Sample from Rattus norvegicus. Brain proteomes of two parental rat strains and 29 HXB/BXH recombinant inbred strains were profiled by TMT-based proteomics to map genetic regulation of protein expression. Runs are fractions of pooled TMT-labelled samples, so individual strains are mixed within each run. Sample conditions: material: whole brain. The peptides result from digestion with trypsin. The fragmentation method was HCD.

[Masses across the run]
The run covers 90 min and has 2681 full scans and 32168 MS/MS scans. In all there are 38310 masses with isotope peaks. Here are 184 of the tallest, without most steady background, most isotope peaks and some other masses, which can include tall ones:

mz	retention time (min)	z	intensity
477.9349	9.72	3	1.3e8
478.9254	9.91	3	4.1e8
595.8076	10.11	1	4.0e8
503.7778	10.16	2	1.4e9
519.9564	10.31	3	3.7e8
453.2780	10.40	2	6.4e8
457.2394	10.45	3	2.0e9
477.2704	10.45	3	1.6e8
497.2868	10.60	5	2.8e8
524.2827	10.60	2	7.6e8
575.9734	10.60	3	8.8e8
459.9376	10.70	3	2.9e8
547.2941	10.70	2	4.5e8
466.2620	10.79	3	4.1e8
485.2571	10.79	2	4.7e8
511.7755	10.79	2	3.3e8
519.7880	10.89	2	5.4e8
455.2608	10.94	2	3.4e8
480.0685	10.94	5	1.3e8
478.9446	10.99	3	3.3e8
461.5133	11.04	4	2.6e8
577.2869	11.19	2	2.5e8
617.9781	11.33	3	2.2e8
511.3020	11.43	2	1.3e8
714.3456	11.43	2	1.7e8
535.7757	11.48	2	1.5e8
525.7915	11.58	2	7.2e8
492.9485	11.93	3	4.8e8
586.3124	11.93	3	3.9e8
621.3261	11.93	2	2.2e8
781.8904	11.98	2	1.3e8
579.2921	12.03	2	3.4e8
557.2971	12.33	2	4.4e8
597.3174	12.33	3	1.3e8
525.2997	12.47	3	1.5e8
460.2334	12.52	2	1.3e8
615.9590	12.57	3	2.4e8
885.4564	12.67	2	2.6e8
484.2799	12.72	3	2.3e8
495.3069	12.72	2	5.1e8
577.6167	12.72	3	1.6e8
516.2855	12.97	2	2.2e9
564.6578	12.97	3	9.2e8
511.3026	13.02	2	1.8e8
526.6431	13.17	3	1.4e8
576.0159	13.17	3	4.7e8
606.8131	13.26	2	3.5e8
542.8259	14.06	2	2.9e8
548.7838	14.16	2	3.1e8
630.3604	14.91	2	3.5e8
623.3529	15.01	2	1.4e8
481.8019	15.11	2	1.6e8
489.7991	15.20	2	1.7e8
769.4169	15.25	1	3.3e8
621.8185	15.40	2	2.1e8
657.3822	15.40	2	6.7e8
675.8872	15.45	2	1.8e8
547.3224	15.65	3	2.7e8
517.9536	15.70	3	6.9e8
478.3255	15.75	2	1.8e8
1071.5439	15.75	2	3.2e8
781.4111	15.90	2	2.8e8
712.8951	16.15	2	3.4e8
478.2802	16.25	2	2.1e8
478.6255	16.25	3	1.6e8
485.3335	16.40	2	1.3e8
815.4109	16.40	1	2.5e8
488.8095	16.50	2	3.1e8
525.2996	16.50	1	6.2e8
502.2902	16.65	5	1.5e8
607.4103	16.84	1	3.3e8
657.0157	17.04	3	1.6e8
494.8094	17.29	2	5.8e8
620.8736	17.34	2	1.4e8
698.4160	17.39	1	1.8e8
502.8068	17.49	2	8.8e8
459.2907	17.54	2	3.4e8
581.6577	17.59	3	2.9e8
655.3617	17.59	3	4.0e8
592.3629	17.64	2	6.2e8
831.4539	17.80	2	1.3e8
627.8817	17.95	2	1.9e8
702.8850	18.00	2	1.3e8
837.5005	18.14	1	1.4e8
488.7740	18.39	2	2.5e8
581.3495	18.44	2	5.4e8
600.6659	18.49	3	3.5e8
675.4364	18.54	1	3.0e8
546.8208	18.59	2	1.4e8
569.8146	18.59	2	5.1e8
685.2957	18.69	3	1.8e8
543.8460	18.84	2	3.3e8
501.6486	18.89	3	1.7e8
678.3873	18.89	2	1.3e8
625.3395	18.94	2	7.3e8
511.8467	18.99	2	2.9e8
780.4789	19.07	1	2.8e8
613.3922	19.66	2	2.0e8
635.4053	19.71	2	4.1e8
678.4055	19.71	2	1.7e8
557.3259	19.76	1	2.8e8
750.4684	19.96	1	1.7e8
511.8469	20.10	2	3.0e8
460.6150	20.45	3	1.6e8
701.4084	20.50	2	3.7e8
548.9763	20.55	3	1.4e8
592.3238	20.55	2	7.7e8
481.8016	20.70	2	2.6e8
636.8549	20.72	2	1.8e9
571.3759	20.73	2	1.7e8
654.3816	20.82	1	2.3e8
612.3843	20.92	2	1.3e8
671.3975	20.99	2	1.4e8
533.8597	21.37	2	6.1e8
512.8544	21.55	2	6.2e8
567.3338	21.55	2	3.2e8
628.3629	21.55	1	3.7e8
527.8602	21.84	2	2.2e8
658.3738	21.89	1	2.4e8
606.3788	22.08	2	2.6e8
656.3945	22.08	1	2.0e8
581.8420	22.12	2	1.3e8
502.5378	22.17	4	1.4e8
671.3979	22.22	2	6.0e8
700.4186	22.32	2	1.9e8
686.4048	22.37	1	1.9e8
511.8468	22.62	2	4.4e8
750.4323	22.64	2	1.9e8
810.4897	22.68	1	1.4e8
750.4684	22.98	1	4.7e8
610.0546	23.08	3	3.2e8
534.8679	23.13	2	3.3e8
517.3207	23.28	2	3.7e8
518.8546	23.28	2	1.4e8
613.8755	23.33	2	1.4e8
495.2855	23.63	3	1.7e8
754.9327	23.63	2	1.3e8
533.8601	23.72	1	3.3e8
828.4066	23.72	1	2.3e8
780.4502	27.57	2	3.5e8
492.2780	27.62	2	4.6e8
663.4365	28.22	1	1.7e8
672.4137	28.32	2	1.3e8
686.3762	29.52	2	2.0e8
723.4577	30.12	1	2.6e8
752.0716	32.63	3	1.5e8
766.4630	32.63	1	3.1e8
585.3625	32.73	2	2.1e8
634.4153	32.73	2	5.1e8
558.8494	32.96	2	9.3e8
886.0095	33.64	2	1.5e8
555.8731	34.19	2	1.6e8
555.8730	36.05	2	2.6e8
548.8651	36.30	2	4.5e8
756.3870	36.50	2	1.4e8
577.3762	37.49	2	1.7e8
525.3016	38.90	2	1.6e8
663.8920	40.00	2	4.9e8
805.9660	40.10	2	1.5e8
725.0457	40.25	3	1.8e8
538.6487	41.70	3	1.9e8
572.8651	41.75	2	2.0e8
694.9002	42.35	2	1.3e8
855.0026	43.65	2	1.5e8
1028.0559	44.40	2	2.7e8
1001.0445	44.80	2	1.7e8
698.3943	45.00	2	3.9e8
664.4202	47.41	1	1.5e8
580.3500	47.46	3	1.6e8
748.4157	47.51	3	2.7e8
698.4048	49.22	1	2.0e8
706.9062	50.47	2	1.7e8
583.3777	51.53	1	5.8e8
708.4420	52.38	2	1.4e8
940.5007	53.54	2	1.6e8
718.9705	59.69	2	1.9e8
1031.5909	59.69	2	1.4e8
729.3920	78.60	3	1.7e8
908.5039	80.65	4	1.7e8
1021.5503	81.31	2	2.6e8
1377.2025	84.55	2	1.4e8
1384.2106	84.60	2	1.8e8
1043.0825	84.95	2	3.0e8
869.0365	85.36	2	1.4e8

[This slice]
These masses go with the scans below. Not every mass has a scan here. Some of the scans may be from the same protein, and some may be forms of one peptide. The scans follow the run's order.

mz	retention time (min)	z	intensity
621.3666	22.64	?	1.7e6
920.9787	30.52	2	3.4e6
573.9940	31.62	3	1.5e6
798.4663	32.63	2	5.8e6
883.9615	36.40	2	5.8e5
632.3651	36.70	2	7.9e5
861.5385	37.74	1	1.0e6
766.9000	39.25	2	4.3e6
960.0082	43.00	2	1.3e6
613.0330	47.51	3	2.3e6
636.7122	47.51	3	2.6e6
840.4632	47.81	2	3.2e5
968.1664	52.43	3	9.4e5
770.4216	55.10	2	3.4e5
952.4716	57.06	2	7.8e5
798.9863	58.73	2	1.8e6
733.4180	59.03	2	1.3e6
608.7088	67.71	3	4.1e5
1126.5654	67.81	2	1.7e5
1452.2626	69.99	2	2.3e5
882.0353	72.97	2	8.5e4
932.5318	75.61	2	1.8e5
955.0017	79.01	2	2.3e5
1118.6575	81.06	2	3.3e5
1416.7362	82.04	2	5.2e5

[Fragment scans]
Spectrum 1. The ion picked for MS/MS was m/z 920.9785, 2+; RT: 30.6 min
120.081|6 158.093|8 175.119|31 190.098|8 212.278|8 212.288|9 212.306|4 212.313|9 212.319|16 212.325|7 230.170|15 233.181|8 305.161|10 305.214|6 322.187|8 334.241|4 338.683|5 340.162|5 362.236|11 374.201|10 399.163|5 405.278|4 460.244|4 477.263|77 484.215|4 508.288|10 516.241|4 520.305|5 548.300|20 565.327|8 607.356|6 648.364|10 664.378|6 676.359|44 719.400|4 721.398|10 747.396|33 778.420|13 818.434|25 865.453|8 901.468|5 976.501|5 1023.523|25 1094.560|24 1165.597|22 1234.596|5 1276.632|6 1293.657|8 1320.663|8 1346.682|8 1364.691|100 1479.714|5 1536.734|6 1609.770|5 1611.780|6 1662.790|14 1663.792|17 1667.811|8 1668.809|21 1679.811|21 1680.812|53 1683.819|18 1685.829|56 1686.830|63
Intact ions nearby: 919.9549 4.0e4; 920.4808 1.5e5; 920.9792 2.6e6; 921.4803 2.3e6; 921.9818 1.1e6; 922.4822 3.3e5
Explained peaks: Imm-F at 120.081, y(1)-NH3 at 158.093, y(1) at 175.119, y(2)-NH3 at 305.161, cleaved tag at 305.214, y(2) at 322.187, a(1) at 334.241, b(1) at 362.236, b(2) at 477.263, y(4) at 508.288, a(3) at 520.305, b(3) at 548.300, y(5) at 607.356, a(4) at 648.364, y(6) at 664.378, b(4) at 676.359, a(5) at 719.400, y(7) at 721.398, b(5) at 747.396, y(8) at 778.420, b(6) at 818.434, y(9) at 865.453, b(7)-H2O at 901.468, b(8) at 976.501, y(11) at 1023.523, y(12) at 1094.560, y(13) at 1165.597, b(12) at 1234.596, y(14)-NH3 at 1276.632, y(14) at 1293.657, y(15)-H2O at 1346.682, y(15) at 1364.691, y(16) at 1479.714
Match: [TMTpro]-GDAQAATGSGGGVSVFR
How sure: 99%
Protein: Kelch repeat and BTB domain containing 11 (Kbtbd11, D4A5J1)

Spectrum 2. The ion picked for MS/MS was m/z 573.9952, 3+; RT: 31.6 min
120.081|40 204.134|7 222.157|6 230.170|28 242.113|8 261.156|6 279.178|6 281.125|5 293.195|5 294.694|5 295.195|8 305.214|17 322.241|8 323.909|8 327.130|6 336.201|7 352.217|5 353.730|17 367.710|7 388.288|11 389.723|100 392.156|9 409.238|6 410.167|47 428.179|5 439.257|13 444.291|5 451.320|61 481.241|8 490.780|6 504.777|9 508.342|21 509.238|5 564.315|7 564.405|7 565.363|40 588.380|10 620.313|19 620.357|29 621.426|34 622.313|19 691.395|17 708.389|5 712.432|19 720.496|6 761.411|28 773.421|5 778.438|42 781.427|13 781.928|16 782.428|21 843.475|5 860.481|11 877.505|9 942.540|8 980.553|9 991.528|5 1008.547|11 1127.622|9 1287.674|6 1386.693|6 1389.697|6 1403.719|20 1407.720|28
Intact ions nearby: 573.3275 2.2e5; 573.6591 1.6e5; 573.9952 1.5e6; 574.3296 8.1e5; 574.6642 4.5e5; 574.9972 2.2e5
Explained peaks: Imm-F at 120.081, cleaved tag at 305.214, b(4) 2+ at 389.723, b(5) 2+ at 439.257, y(1) at 451.320, b(6) 2+ at 504.777, y(2) at 508.342, y(3) at 565.363, y(4) at 712.432, b(4)-NH3 at 761.411, b(4) at 778.438, y(5) at 843.475, b(5)-NH3 at 860.481, b(5) at 877.505, y(6) at 942.540, a(6) at 980.553, b(6)-NH3 at 991.528, b(6) at 1008.547
Match: [TMTpro]-RTTDVMFGGK[TMTpro]
How sure: 99%
Protein: S-adenosylhomocysteine hydrolase-like protein 1 (Ahcyl1, B5DFN2)

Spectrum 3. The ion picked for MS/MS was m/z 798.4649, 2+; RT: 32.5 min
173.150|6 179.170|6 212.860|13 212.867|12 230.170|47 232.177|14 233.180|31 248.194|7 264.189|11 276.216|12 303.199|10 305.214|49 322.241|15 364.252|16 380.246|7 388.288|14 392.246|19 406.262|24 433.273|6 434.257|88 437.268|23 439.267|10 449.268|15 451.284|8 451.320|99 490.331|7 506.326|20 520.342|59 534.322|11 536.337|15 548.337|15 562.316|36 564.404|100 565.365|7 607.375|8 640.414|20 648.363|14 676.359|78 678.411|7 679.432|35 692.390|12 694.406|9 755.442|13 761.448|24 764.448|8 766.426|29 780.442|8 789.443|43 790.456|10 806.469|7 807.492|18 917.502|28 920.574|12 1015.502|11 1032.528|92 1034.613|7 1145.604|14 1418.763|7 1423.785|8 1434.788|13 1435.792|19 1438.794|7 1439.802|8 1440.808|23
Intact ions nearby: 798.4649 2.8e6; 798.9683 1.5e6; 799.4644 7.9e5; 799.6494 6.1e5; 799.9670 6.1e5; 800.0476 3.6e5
Explained peaks: cleaved tag at 305.214, a(1) at 406.262, b(1) at 434.257, y(1) at 451.320, a(2) at 534.322, b(2) at 562.316, y(2) at 564.404, a(3) at 648.363, b(3) at 676.359, y(3) at 679.432, a(4) at 761.448, b(4) at 789.443, y(4)-NH3 at 790.456, y(4) at 807.492, b(5) at 917.502, y(5) at 920.574, b(6)-NH3 at 1015.502, b(6) at 1032.528, y(6) at 1034.613, b(7) at 1145.604
Match: [TMTpro]-EQNLQDIK[TMTpro]
How sure: 99%
Protein: Alpha-adducin (Add1, Q63028)

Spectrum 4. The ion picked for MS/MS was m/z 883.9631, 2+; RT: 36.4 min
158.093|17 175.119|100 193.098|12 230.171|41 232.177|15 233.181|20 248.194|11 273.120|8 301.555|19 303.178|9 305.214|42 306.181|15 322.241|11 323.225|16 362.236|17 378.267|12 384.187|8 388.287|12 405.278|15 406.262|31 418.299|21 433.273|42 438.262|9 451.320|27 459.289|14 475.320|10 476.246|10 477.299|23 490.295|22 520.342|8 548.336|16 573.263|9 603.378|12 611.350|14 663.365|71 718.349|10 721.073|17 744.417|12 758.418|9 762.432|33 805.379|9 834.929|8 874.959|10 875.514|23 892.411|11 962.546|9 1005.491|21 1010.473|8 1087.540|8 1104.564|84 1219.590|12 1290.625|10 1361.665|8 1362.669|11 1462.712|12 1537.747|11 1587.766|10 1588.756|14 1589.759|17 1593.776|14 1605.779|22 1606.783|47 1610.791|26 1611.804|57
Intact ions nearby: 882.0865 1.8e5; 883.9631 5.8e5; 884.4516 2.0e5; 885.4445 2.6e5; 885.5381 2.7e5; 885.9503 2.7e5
Explained peaks: y(1)-NH3 at 158.093, y(1) at 175.119, y(2)-NH3 at 273.120, cleaved tag at 305.214, a(1) at 378.267, b(1) at 406.262, b(2)-H2O at 459.289, y(4) at 476.246, b(2) at 477.299, a(3) at 520.342, b(3) at 548.336, y(5)-NH3 at 573.263, b(4) at 663.365, y(7) at 718.349, b(5)-H2O at 744.417, b(5) at 762.432, y(8) at 805.379, parent-H2O 2+ at 874.959, b(6) at 875.514, y(9) at 892.411, b(7) at 962.546, y(10) at 1005.491, y(11)-NH3 at 1087.540, y(11) at 1104.564, y(12) at 1219.590, y(13) at 1290.625, y(14) at 1361.665, y(14) isotope at 1362.669
Match: [TMTpro]-TAADVLSSGANSVDR
How sure: 99%
Protein: ubiquitinyl hydrolase 1 (Otud4, A0ABK0LA32)

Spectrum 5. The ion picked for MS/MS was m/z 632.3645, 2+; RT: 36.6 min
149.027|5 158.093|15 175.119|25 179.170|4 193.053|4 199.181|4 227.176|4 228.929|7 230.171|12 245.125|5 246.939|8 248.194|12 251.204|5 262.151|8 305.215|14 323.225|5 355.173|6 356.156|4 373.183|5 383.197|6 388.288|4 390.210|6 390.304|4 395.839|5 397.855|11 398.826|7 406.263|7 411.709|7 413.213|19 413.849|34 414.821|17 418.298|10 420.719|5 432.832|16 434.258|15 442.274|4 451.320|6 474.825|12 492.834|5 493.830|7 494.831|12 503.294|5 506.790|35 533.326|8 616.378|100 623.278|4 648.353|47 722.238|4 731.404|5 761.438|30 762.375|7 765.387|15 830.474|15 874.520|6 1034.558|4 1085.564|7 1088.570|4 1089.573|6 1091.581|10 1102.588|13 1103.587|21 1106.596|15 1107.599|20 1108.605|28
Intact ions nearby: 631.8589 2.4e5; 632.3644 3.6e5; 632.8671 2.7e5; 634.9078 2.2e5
Explained peaks: y(1)-NH3 at 158.093, y(1) at 175.119, y(2)-NH3 at 245.125, y(2) at 262.151, cleaved tag at 305.215, y(3)-NH3 at 373.183, y(3) at 390.210, a(1) at 406.263, b(1) at 434.258, y(4) at 503.294, b(2) at 533.326, y(5) at 616.378, b(3) at 648.353, y(6) at 731.404, b(4) at 761.438, y(7) at 830.474, b(5) at 874.520
Match: [TMTpro]-EVDLLQSR
How sure: 99%
Protein: TGF-beta activated kinase 1 (MAP3K7) binding protein 3 (Tab3, A0A8I6ABN5)

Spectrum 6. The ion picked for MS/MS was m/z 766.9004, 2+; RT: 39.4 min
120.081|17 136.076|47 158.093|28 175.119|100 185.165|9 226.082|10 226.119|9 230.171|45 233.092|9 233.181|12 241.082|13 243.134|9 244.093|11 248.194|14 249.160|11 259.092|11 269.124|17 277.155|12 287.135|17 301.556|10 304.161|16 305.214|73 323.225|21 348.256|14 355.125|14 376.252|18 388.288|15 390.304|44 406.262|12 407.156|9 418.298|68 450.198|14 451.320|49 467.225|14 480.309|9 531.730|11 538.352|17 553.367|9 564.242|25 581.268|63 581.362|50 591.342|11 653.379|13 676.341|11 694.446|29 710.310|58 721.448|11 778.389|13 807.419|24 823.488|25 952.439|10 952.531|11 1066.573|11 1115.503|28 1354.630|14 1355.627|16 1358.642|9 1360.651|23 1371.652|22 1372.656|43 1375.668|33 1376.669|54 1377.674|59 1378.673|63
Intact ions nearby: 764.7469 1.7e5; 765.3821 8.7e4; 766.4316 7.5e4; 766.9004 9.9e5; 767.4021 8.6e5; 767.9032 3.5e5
Explained peaks: Imm-Y at 136.076, y(1)-NH3 at 158.093, y(1) at 175.119, int. EN-H2O at 226.082, int. EE-H2O at 241.082, int. LE at 243.134, int. EN at 244.093, int. YL-CO at 249.160, int. EE at 259.092, int. YL at 277.155, y(2)-NH3 at 287.135, y(2) at 304.161, cleaved tag at 305.214, a(1) at 390.304, int. ENY at 407.156, b(1) at 418.298, y(3)-NH3 at 450.198, y(3) at 467.225, a(2) at 553.367, y(4)-NH3 at 564.242, y(4) at 581.268, b(2) at 581.362, b(3) at 694.446, y(5) at 710.310, b(4) at 823.488, y(7) at 952.439, b(5) at 952.531, b(6) at 1066.573, y(8) at 1115.503
Match: [TMTpro]-IYLEENYER
How sure: 99%
Protein: Integral membrane protein 2C (Itm2c, Q5PQL7)

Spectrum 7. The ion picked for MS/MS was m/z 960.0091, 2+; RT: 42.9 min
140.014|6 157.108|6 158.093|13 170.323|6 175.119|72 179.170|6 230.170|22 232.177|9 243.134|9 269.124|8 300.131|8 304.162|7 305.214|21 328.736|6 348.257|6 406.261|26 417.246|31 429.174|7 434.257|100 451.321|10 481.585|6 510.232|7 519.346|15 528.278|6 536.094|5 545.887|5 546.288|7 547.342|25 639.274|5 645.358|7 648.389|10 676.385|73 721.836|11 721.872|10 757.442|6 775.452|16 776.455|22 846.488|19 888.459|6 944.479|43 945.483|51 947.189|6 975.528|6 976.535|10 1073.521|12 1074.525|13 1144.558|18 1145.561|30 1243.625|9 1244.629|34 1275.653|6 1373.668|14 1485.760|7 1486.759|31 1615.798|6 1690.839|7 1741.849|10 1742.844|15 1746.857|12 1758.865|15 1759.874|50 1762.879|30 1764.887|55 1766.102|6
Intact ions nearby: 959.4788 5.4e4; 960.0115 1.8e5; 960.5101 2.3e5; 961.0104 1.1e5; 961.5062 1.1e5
Explained peaks: y(1)-H2O at 157.108, y(1)-NH3 at 158.093, y(1) at 175.119, int. LE at 243.134, int. GGGQ at 300.131, y(2) at 304.162, cleaved tag at 305.214, a(1) at 406.261, y(3) at 417.246, b(1) at 434.257, a(2) at 519.346, y(4)-H2O at 528.278, y(4) at 546.288, b(2) at 547.342, y(5) at 645.358, a(3) at 648.389, b(3) at 676.385, b(4)-H2O at 757.442, b(4) at 775.452, b(5) at 846.488, y(9) at 944.479, y(9) isotope at 945.483, b(6) at 975.528, y(10) at 1073.521, y(10) isotope at 1074.525, y(11) at 1144.558, y(12) at 1243.625, y(14) at 1485.760
Match: [TMTpro]-ELEVAEGGGQVELER
How sure: 99%
Protein: Hsp90 co-chaperone Cdc37 (Cdc37, Q63692)

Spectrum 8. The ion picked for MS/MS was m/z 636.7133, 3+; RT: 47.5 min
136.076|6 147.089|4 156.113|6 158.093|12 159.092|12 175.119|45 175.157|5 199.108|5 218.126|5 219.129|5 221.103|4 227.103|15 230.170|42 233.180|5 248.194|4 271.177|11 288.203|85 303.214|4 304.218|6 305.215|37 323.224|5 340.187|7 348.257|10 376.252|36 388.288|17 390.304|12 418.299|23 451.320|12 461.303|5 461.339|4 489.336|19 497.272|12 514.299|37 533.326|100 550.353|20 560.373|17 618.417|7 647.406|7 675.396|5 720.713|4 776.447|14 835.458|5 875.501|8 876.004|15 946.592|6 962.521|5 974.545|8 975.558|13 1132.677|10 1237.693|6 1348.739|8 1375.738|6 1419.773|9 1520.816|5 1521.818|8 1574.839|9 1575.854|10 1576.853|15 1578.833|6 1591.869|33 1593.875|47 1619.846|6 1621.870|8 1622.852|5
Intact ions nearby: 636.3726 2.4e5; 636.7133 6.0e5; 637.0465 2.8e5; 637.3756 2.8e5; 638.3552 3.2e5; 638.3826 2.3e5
Explained peaks: y(1)-NH3 at 158.093, Imm-W at 159.092, y(1) at 175.119, y(2)-NH3 at 271.177, y(2) at 288.203, cleaved tag at 305.215, int. PEI at 340.187, a(1) at 348.257, b(1) at 376.252, a(2) at 461.339, b(2) at 489.336, y(4)-NH3 at 497.272, y(4) at 514.299, b(3) at 560.373, b(4) at 647.406, b(5) at 776.447, int. SEWK[TMTpro] at 835.458, y(5) at 946.592, b(6) at 962.521, y(6) at 1132.677
Match: [TMTpro]-ALASEWK[TMTpro]PEIR
How sure: 99%
Protein: Neural cell adhesion molecule 1 (Ncam1, P13596)

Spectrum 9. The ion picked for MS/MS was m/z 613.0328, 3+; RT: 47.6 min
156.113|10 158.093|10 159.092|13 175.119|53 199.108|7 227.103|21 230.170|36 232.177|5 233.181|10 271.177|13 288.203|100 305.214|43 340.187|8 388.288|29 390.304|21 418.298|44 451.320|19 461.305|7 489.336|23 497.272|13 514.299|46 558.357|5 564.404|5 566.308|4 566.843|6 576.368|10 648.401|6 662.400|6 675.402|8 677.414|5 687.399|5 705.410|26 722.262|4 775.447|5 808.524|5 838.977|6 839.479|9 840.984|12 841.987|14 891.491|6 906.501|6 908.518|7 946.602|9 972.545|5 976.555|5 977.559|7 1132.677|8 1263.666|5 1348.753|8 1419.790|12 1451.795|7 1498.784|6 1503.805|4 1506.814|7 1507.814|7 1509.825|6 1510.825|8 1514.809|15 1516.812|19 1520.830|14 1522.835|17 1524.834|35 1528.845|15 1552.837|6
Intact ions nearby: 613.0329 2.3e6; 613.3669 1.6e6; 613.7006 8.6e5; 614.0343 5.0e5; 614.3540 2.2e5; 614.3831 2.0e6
Relative to scan 8, this peptide measures about 71.04 Da lighter. Shared peaks include that scan's y(1), y(2), y(4), y(5) and y(6). Shifted by that mass: that scan's b(2) to 418.298 (b(1) here), b(3) to 489.336 (b(2) here), b(4) to 576.368 (b(3) here), b(5) to 705.410 (b(4) here), b(6) to 891.491 (b(5) here).
Explained peaks: y(1)-NH3 at 158.093, Imm-W at 159.092, y(1) at 175.119, int. PE-CO at 199.108, int. PE at 227.103, y(2)-NH3 at 271.177, y(2) at 288.203, cleaved tag at 305.214, int. PEI at 340.187, a(1) at 390.304, b(1) at 418.298, b(2) at 489.336, y(4)-NH3 at 497.272, y(4) at 514.299, b(3)-H2O at 558.357, y(6) 2+ at 566.843, b(3) at 576.368, b(6) 2+ at 662.400, a(4) at 677.414, b(4)-H2O at 687.399, b(4) at 705.410, b(8) 2+ at 775.447, b(5) at 891.491, y(5) at 946.602, y(6) at 1132.677, y(8) at 1348.753, y(9) at 1419.790
Match: [TMTpro]-LASEWK[TMTpro]PEIR
How sure: 99%
Protein: Neural cell adhesion molecule 1 (Ncam1, P13596)

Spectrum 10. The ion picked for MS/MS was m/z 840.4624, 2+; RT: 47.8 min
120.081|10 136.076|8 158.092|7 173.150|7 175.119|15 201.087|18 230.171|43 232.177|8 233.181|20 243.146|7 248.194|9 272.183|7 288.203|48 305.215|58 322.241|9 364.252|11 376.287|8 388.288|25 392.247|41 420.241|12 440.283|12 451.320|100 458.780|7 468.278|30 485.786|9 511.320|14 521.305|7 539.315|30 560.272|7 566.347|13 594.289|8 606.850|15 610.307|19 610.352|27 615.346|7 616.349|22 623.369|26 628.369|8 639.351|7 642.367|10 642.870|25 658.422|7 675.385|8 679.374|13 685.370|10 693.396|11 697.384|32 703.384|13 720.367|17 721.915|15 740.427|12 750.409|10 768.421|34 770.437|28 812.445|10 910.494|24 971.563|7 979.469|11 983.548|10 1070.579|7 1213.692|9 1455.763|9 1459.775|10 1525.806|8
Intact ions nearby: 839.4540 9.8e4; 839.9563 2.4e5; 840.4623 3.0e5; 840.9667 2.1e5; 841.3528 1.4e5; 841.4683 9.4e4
Explained peaks: Imm-F at 120.081, cleaved tag at 305.215, a(1) at 364.252, b(1) at 392.247, y(1) at 451.320, a(2) at 511.320, b(2)-H2O at 521.305, b(2) at 539.315, y(2) at 566.347, b(3) at 610.352, y(3) at 623.369, b(4)-H2O at 679.374, b(4) at 697.384, a(5) at 740.427, b(5)-H2O at 750.409, b(5) at 768.421, y(4) at 770.437, b(7) at 910.494, y(7) at 983.548, y(8) at 1070.579
Match: [TMTpro]-SFASAAAFGDK[TMTpro]
How sure: 90%
Protein: Kelch repeat and BTB (POZ) domain containing 2 (Predicted), isoform CRA_a (Kbtbd2, A6K117)

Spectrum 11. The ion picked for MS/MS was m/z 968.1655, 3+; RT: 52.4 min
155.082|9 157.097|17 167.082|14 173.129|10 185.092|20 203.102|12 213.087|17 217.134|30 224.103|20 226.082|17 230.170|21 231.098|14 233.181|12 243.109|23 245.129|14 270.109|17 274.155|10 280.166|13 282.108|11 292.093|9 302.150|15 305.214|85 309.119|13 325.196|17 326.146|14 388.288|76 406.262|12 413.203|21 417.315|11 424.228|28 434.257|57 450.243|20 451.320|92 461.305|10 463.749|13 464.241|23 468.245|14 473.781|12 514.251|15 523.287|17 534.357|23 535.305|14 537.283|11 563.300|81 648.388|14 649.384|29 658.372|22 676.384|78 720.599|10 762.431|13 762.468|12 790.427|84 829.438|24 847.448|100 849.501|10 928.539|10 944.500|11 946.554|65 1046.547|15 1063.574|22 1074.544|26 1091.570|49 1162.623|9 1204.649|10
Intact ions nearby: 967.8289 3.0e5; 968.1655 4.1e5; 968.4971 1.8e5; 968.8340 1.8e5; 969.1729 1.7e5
Explained peaks: int. GP at 155.082, int. PS-CO at 157.097, int. PS-H2O at 167.082, int. PS at 185.092, int. TE-CO at 203.102, int. DP at 213.087, int. PF-CO at 217.134, int. TE at 231.098, int. NQ at 243.109, int. PF at 245.129, int. GPF at 302.150, cleaved tag at 305.214, a(1) at 406.262, int. DPSL at 413.203, b(1) at 434.257, y(1) at 451.320, y(2)-CH4SO at 534.357, a(2) at 535.305, b(2) at 563.300, a(3) at 648.388, y(3)-CH4SO at 649.384, b(3)-H2O at 658.372, b(3) at 676.384, a(4) at 762.431, y(4)-CH4SO at 762.468, b(4) at 790.427, b(5)-H2O at 829.438, b(5) at 847.448, y(5)-CH4SO at 849.501, b(6) at 944.500, y(6)-CH4SO at 946.554, a(7) at 1063.574, b(7)-NH3 at 1074.544, b(7) at 1091.570, y(8)-CH4SO at 1162.623, b(8) at 1204.649
Match: [TMTpro]-EELNGPFLNQTETDPSLDM[Oxidation]K[TMTpro]
How sure: 90%
Protein: Serine/arginine repetitive matrix 2 (Srrm2, A0A8I6A2Y2)

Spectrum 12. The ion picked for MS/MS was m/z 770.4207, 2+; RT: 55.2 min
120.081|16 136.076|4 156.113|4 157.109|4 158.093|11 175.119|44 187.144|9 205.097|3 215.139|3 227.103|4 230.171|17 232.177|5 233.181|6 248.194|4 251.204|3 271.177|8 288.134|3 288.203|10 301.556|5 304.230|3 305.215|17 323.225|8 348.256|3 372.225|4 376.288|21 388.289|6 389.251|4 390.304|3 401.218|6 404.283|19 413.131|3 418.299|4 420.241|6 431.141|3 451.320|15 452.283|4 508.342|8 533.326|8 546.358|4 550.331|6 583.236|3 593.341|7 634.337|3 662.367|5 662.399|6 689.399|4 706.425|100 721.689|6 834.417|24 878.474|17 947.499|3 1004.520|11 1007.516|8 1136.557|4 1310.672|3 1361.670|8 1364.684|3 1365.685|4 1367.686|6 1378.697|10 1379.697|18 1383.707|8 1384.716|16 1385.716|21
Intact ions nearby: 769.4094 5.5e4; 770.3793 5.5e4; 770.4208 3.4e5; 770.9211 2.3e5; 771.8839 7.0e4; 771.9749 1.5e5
Explained peaks: Imm-F at 120.081, y(1)-H2O at 157.109, y(1)-NH3 at 158.093, y(1) at 175.119, int. TL-CO at 187.144, int. GF at 205.097, int. TL at 215.139, y(2)-NH3 at 271.177, y(2) at 288.203, cleaved tag at 305.215, y(3)-NH3 at 372.225, a(1) at 376.288, y(3) at 389.251, b(1) at 404.283, int. EEGD at 431.141, b(2) at 533.326, y(5) at 593.341, b(3) at 662.367, y(6)-NH3 at 689.399, y(6) at 706.425, b(5) at 834.417, y(8) at 878.474, b(6) at 947.499, b(7) at 1004.520, y(9) at 1007.516, y(10) at 1136.557
Match: [TMTpro]-VEEGDLGFTLR
How sure: 99%
Protein: Rhophilin-2 (Rhpn2, D4A8N7)

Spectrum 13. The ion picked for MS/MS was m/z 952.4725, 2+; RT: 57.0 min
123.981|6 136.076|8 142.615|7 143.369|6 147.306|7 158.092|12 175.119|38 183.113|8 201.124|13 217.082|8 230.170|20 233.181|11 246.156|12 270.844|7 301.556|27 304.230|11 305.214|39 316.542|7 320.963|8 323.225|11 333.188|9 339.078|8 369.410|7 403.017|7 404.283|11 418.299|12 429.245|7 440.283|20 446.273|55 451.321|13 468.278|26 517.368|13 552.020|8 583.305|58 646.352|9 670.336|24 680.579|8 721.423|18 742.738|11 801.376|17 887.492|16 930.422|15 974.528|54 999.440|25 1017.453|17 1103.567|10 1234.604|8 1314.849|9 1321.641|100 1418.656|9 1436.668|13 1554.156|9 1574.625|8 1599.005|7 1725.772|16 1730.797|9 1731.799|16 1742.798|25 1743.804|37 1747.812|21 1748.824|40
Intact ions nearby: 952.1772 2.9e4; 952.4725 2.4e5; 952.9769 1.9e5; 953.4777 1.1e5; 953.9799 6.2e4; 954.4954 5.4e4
Explained peaks: Imm-Y at 136.076, y(1)-NH3 at 158.092, y(1) at 175.119, int. SI-H2O at 183.113, int. SI at 201.124, int. ES at 217.082, y(2) at 246.156, cleaved tag at 305.214, y(3) at 333.188, y(4)-NH3 at 429.245, a(1) at 440.283, y(4) at 446.273, b(1) at 468.278, b(2) at 583.305, y(6) at 646.352, b(3) at 670.336, b(4) at 801.376, y(8) at 887.492, b(5) at 930.422, y(9) at 974.528, b(6)-H2O at 999.440, b(6) at 1017.453, y(10) at 1103.567, y(11) at 1234.604, y(12) at 1321.641, y(13)-H2O at 1418.656, y(13) at 1436.668
Match: [TMTpro]-YDSMESIQAELSAR
How sure: 99%
Protein: eEF1A lysine and N-terminal methyltransferase (Mettl13, A0A8I5ZV13)

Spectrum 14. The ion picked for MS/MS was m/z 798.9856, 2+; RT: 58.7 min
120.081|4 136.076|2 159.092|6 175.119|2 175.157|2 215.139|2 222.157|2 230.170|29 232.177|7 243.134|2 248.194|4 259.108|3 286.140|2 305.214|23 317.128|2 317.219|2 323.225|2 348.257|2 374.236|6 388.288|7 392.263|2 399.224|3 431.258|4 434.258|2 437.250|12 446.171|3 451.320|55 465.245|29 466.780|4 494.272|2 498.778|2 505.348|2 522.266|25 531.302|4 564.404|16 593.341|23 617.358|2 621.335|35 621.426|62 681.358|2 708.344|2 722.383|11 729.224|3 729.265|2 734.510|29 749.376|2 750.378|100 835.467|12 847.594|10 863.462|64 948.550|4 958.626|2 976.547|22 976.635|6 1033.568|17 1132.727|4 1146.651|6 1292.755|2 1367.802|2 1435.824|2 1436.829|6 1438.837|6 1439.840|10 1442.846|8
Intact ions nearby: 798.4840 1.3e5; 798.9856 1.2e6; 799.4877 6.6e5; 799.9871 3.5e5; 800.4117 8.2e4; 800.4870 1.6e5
Explained peaks: int. EI-CO at 215.139, int. EI at 243.134, int. GVE at 286.140, cleaved tag at 305.214, int. GVEI at 399.224, a(1) at 437.250, y(1) at 451.320, b(1) at 465.245, a(2) at 494.272, b(2) at 522.266, y(2) at 564.404, a(3) at 593.341, b(3) at 621.335, y(3) at 621.426, a(4) at 722.383, y(4) at 734.510, b(4) at 750.378, a(5) at 835.467, y(5) at 847.594, b(5) at 863.462, a(6) at 948.550, y(6)-H2O at 958.626, b(6) at 976.547, y(6) at 976.635, b(7) at 1033.568, y(8) at 1132.727, b(8) at 1146.651
Match: [TMTpro]-C[Carbamidomethyl]GVEIIGLK[TMTpro]
How sure: 99%
Protein: Long-chain-fatty-acid--CoA ligase 1 (Acsl1, P18163)

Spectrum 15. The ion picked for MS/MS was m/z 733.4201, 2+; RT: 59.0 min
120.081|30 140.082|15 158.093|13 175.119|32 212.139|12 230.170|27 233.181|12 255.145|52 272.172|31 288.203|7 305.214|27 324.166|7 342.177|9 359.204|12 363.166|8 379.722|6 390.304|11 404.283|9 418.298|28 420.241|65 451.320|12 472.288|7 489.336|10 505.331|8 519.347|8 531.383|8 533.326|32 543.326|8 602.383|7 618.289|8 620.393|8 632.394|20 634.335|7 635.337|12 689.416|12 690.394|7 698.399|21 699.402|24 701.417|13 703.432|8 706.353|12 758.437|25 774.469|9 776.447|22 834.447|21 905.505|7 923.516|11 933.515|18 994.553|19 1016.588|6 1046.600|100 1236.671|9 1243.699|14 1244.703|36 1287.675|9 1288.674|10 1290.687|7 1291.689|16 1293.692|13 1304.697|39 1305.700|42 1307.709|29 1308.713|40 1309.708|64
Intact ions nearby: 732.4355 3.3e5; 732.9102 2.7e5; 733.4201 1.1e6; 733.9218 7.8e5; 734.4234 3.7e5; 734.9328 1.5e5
Explained peaks: Imm-F at 120.081, y(1)-NH3 at 158.093, y(1) at 175.119, y(2)-NH3 at 255.145, y(2) at 272.172, cleaved tag at 305.214, y(3)-NH3 at 342.177, y(3) at 359.204, int. GSFA at 363.166, b(1) at 420.241, y(4) at 472.288, a(2) at 505.331, b(2) at 533.326, y(5) at 543.326, b(3) at 632.394, b(4) at 689.416, y(6) at 690.394, b(5)-H2O at 758.437, b(5) at 776.447, y(8) at 834.447, b(6)-H2O at 905.505, b(6) at 923.516, y(9) at 933.515, b(7) at 994.553, y(10) at 1046.600
Match: [TMTpro]-DLVGSFALSPR
How sure: 99%
Protein: Sirtuin 3 (Sirt3, A0A8I5XWT5)

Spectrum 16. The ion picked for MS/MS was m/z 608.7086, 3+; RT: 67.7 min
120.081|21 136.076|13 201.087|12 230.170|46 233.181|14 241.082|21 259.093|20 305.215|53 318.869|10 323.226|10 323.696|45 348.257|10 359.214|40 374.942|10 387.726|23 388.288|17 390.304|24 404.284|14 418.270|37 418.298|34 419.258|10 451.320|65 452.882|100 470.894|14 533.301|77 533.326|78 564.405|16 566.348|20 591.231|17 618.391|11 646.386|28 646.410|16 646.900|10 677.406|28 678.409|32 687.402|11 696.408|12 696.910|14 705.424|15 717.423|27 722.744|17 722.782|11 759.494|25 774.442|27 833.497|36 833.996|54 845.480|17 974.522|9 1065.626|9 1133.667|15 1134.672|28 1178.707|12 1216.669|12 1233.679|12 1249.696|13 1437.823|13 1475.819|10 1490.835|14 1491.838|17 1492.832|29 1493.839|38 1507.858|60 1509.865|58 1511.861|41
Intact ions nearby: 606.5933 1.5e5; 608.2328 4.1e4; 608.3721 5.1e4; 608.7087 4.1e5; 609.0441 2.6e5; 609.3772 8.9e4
Explained peaks: cleaved tag at 305.215, a(1) at 390.304, y(4) 2+ at 418.270, b(1) at 418.298, y(1) at 451.320, b(2) at 533.326, y(2) at 566.348, b(3) at 646.410, b(9) 2+ at 687.402, y(3)-NH3 at 705.424, b(4) at 759.494, y(6) at 1065.626, y(7) at 1178.707
Match: [TMTpro]-IDILTELRDK[TMTpro]
How sure: 99%
Protein: Kinesin-like protein KIF2A (Kif2a, Q9WV63)

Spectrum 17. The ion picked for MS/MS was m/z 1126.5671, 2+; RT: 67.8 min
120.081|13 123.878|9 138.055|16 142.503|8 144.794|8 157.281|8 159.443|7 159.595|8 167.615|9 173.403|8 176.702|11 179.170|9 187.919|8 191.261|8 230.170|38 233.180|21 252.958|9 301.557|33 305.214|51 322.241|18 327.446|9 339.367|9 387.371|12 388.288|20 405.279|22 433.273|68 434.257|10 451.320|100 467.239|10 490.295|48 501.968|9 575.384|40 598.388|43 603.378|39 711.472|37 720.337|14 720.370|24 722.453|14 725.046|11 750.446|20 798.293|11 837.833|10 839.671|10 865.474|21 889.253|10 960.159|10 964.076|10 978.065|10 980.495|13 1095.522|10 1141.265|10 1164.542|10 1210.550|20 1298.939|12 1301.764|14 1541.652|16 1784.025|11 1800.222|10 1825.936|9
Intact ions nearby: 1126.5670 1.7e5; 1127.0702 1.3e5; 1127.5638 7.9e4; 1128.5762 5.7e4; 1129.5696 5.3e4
Explained peaks: Imm-F at 120.081, cleaved tag at 305.214, a(1) at 405.279, b(1) at 433.273, y(1) at 451.320, b(2) at 490.295, a(3) at 575.384, y(2) at 598.388, b(3) at 603.378, y(3) at 711.472, a(4) at 722.453, b(4) at 750.446, b(5) at 865.474, b(6) at 980.495, b(7) at 1095.522, b(8) at 1210.550, b(11) at 1541.652
Match: [TMTpro]-QGLFDDDDESDLFK[TMTpro]
How sure: 99%
Protein: WASH complex subunit 2 (Washc2, Q80X08)

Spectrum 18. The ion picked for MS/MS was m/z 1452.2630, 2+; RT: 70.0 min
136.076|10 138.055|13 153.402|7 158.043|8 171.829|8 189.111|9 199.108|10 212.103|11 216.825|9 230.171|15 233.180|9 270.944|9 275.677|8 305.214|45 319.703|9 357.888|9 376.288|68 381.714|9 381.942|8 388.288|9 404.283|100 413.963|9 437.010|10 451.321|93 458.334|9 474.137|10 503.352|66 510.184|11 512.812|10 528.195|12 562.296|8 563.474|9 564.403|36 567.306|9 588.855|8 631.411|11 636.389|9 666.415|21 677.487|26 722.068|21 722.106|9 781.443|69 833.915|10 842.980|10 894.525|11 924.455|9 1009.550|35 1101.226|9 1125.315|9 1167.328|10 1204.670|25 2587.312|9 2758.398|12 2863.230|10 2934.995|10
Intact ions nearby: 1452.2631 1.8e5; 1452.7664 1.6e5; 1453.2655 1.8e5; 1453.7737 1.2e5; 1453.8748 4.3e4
Explained peaks: Imm-Y at 136.076, int. TP at 199.108, int. NP at 212.103, cleaved tag at 305.214, a(1) at 376.288, b(1) at 404.283, y(1) at 451.321, b(2) at 503.352, int. PEEGD at 528.195, y(2) at 564.403, b(3) at 666.415, y(3) at 677.487, b(4) at 781.443, b(5) at 894.525, b(6) at 1009.550, y(8) at 1204.670
Match: [TMTpro]-VVYDLDNPNYTTPEEGDILK[TMTpro]
How sure: 99%
Protein: Cytosolic carboxypeptidase 1 (Agtpbp1, A6KAI4)

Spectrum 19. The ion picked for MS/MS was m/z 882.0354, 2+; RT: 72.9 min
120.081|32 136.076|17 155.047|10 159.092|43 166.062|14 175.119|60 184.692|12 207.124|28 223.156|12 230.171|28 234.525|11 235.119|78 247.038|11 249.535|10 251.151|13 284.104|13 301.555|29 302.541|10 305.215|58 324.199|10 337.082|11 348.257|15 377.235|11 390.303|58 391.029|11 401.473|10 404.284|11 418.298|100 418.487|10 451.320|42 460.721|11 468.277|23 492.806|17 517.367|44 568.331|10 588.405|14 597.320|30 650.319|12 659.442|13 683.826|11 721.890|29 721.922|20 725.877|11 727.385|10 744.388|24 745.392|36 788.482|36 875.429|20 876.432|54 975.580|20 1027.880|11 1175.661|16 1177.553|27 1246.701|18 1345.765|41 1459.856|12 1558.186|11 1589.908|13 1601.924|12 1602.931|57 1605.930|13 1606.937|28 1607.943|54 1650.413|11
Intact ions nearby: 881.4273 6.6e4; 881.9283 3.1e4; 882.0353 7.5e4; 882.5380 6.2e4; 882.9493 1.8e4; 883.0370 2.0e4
Explained peaks: y(1) at 175.119, cleaved tag at 305.215, a(1) at 390.303, b(1) at 418.298, b(2) at 517.367, b(3) at 588.405, b(4) at 659.442, b(5) at 788.482, y(9) at 975.580, y(11) at 1175.661, y(12) at 1246.701, y(13) at 1345.765
Match: [TMTpro]-LVAAELTSSSVLIR
How sure: 90%
Protein: Leucine-rich repeat and fibronectin type III domain-containing protein 1 (Lrfn1, P0C7J6)

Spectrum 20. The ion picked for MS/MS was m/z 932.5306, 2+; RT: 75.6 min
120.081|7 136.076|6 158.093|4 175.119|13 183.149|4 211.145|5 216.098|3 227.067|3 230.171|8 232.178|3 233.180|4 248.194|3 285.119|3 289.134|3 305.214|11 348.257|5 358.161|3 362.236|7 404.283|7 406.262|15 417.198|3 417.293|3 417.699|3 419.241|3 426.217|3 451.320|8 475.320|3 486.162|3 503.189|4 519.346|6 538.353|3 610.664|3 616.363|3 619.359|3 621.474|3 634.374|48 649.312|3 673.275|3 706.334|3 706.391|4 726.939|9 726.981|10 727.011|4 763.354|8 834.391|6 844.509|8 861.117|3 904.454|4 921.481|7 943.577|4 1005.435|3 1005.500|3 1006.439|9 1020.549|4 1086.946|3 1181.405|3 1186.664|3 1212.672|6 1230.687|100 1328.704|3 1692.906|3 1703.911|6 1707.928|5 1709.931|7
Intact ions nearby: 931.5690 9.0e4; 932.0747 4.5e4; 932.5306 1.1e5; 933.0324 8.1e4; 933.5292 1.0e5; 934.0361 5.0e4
Explained peaks: y(1)-NH3 at 158.093, y(1) at 175.119, int. PL-CO at 183.149, int. PL at 211.145, int. NT at 216.098, y(2)-NH3 at 289.134, cleaved tag at 305.214, b(1) at 406.262, y(3) at 419.241, b(2) at 519.346, b(3)-H2O at 616.363, y(5) at 619.359, b(3) at 634.374, y(6) at 706.391, b(5) at 844.509, y(8)-NH3 at 904.454, y(8) at 921.481, b(6) at 943.577, y(9) at 1020.549, y(11)-H2O at 1212.672, y(11) at 1230.687
Match: [TMTpro]-TLDPLVNTSSLIMR
How sure: 99%
Protein: Cytosolic carboxypeptidase 1 (Agtpbp1, A6KAI4)

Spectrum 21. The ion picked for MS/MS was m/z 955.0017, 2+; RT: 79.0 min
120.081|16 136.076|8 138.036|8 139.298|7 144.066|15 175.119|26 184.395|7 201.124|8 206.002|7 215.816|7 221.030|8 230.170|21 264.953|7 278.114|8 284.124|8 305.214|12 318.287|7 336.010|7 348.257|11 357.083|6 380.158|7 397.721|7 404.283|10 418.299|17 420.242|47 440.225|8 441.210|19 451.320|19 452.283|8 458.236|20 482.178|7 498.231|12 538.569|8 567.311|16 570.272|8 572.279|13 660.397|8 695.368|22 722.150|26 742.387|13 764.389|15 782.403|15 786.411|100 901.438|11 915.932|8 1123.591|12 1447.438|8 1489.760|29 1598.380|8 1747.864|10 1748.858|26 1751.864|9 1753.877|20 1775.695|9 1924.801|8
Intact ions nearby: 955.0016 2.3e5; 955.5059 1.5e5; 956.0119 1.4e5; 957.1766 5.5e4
Explained peaks: Imm-F at 120.081, y(1) at 175.119, int. SI at 201.124, int. PGE at 284.124, cleaved tag at 305.214, b(1) at 420.242, y(4)-H2O at 440.225, y(4)-NH3 at 441.210, y(4) at 458.236, y(5)-NH3 at 498.231, b(2) at 567.311, y(6) at 572.279, b(3) at 695.368, b(4)-H2O at 764.389, b(4) at 782.403, y(8) at 786.411, y(9) at 901.438, b(7) at 1123.591, y(14) at 1489.760
Match: [TMTpro]-DFQSILDTLGGPGER
How sure: 99%
Protein: UPF0415 protein C7orf25 homolog (Q5M888)

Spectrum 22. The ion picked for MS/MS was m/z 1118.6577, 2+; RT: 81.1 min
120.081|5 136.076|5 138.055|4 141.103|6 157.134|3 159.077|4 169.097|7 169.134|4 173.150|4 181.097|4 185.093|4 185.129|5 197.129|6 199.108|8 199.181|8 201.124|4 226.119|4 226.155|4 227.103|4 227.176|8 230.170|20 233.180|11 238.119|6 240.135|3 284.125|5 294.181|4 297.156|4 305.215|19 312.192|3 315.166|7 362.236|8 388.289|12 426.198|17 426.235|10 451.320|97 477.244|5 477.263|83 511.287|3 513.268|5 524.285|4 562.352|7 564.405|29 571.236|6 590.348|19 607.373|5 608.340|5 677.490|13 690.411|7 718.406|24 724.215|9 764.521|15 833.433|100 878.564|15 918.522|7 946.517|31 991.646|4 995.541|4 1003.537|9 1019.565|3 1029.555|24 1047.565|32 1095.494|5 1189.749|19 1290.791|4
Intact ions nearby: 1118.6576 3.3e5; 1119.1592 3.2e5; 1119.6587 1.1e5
Explained peaks: int. TP-H2O at 181.097, int. TP at 199.108, int. LI-CO at 199.181, int. SL at 201.124, int. LI at 227.176, int. LTP-H2O at 294.181, int. INS-H2O at 297.156, cleaved tag at 305.215, int. LTP at 312.192, int. INS at 315.166, b(1) at 362.236, int. PTIN at 426.235, y(1) at 451.320, b(2) at 477.263, int. PTINS at 513.268, a(3) at 562.352, y(2) at 564.405, b(3) at 590.348, y(3) at 677.490, a(4) at 690.411, b(4) at 718.406, y(4) at 764.521, b(5) at 833.433, y(5) at 878.564, a(6) at 918.522, b(6) at 946.517, y(6) at 991.646, a(7) at 1019.565, b(7)-H2O at 1029.555, b(7) at 1047.565, y(8) at 1189.749, y(9) at 1290.791
Match: [TMTpro]-GDLQDLTPTINSLIK[TMTpro]
How sure: 99%
Protein: eIF-2-alpha kinase GCN2 (Eif2ak4, D4A7V9)

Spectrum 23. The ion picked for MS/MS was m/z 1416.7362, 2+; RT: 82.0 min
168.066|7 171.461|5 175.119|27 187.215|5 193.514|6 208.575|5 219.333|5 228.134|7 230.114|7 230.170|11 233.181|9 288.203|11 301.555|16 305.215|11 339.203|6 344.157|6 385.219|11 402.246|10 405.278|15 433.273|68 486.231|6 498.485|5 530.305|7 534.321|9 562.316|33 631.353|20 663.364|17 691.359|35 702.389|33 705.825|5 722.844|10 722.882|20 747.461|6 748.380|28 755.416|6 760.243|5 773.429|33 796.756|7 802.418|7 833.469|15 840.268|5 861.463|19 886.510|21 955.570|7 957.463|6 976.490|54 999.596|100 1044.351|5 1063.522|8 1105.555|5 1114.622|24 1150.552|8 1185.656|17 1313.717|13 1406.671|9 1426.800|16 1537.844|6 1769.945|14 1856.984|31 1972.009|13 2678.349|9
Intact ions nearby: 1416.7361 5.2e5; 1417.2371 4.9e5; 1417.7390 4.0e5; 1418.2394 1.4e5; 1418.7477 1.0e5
Explained peaks: y(1) at 175.119, int. NL at 228.134, int. TQ at 230.114, y(2) at 288.203, cleaved tag at 305.215, int. SQQ at 344.157, y(3)-NH3 at 385.219, y(3) at 402.246, a(1) at 405.278, b(1) at 433.273, y(4) at 530.305, a(2) at 534.321, b(2) at 562.316, y(5) at 631.353, a(3) at 663.364, b(3) at 691.359, y(6) at 702.389, b(4) at 748.380, y(7)-H2O at 755.416, y(7) at 773.429, a(5) at 833.469, b(5) at 861.463, y(8) at 886.510, b(6) at 976.490, y(9) at 999.596, b(7) at 1063.522, y(10) at 1114.622, b(8) at 1150.552, y(11) at 1185.656, y(12) at 1313.717, b(10) at 1406.671, y(13) at 1426.800, y(14)-NH3 at 1537.844, y(16) at 1769.945, y(17) at 1856.984, y(18) at 1972.009
Match: [TMTpro]-QEEGLDSSQQLQADILAATQNLR
How sure: 99%
Protein: Transmembrane protein 119 (Tmem119, A6J222)

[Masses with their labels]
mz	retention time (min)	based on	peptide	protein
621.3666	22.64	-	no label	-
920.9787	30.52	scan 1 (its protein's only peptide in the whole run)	[TMTpro]-GDAQAATGSGGGVSVFR	Kbtbd11 (rests on one peptide)
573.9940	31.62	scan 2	[TMTpro]-RTTDVMFGGK[TMTpro]	Ahcyl1
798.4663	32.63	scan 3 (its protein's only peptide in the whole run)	[TMTpro]-EQNLQDIK[TMTpro]	Add1 (rests on one peptide)
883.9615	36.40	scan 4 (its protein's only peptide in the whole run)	[TMTpro]-TAADVLSSGANSVDR	Otud4 (rests on one peptide)
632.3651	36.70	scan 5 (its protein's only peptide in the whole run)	[TMTpro]-EVDLLQSR	Tab3 (rests on one peptide)
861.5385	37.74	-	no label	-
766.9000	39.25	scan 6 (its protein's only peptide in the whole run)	[TMTpro]-IYLEENYER	Itm2c (rests on one peptide)
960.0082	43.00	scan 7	[TMTpro]-ELEVAEGGGQVELER	Cdc37
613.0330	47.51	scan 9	[TMTpro]-LASEWK[TMTpro]PEIR	Ncam1
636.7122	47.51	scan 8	[TMTpro]-ALASEWK[TMTpro]PEIR	Ncam1
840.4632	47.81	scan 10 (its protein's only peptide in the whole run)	[TMTpro]-SFASAAAFGDK[TMTpro]	Kbtbd2 (rests on one peptide)
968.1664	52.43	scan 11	[TMTpro]-EELNGPFLNQTETDPSLDM[Oxidation]K[TMTpro]	Srrm2
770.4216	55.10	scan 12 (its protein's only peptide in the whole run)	[TMTpro]-VEEGDLGFTLR	Rhpn2 (rests on one peptide)
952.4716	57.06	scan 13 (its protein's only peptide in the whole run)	[TMTpro]-YDSMESIQAELSAR	Mettl13 (rests on one peptide)
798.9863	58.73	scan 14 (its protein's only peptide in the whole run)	[TMTpro]-C[Carbamidomethyl]GVEIIGLK[TMTpro]	Acsl1 (rests on one peptide)
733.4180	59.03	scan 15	[TMTpro]-DLVGSFALSPR	Sirt3
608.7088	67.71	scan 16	[TMTpro]-IDILTELRDK[TMTpro]	Kif2a
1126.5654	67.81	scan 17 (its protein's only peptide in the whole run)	[TMTpro]-QGLFDDDDESDLFK[TMTpro]	Washc2 (rests on one peptide)
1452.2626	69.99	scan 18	[TMTpro]-VVYDLDNPNYTTPEEGDILK[TMTpro]	Agtpbp1
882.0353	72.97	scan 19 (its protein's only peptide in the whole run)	[TMTpro]-LVAAELTSSSVLIR	Lrfn1 (rests on one peptide)
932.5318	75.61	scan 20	[TMTpro]-TLDPLVNTSSLIMR	Agtpbp1
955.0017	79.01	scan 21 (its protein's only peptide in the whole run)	[TMTpro]-DFQSILDTLGGPGER	UPF0415 protein C7orf25 homolog (Q5M888) (rests on one peptide)
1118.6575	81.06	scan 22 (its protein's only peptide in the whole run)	[TMTpro]-GDLQDLTPTINSLIK[TMTpro]	Eif2ak4 (rests on one peptide)
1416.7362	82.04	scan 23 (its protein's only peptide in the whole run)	[TMTpro]-QEEGLDSSQQLQADILAATQNLR	Tmem119 (rests on one peptide)

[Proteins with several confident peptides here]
- Scans 8 and 9: 2 peptides of Neural cell adhesion molecule 1 (Ncam1, P13596). These scans cover residues 651-661 of its 858 residues.
- Scans 18 and 20: 2 peptides of Cytosolic carboxypeptidase 1 (Agtpbp1, A6KAI4). These scans cover residues 310-323 and 685-704 of its 1219 residues.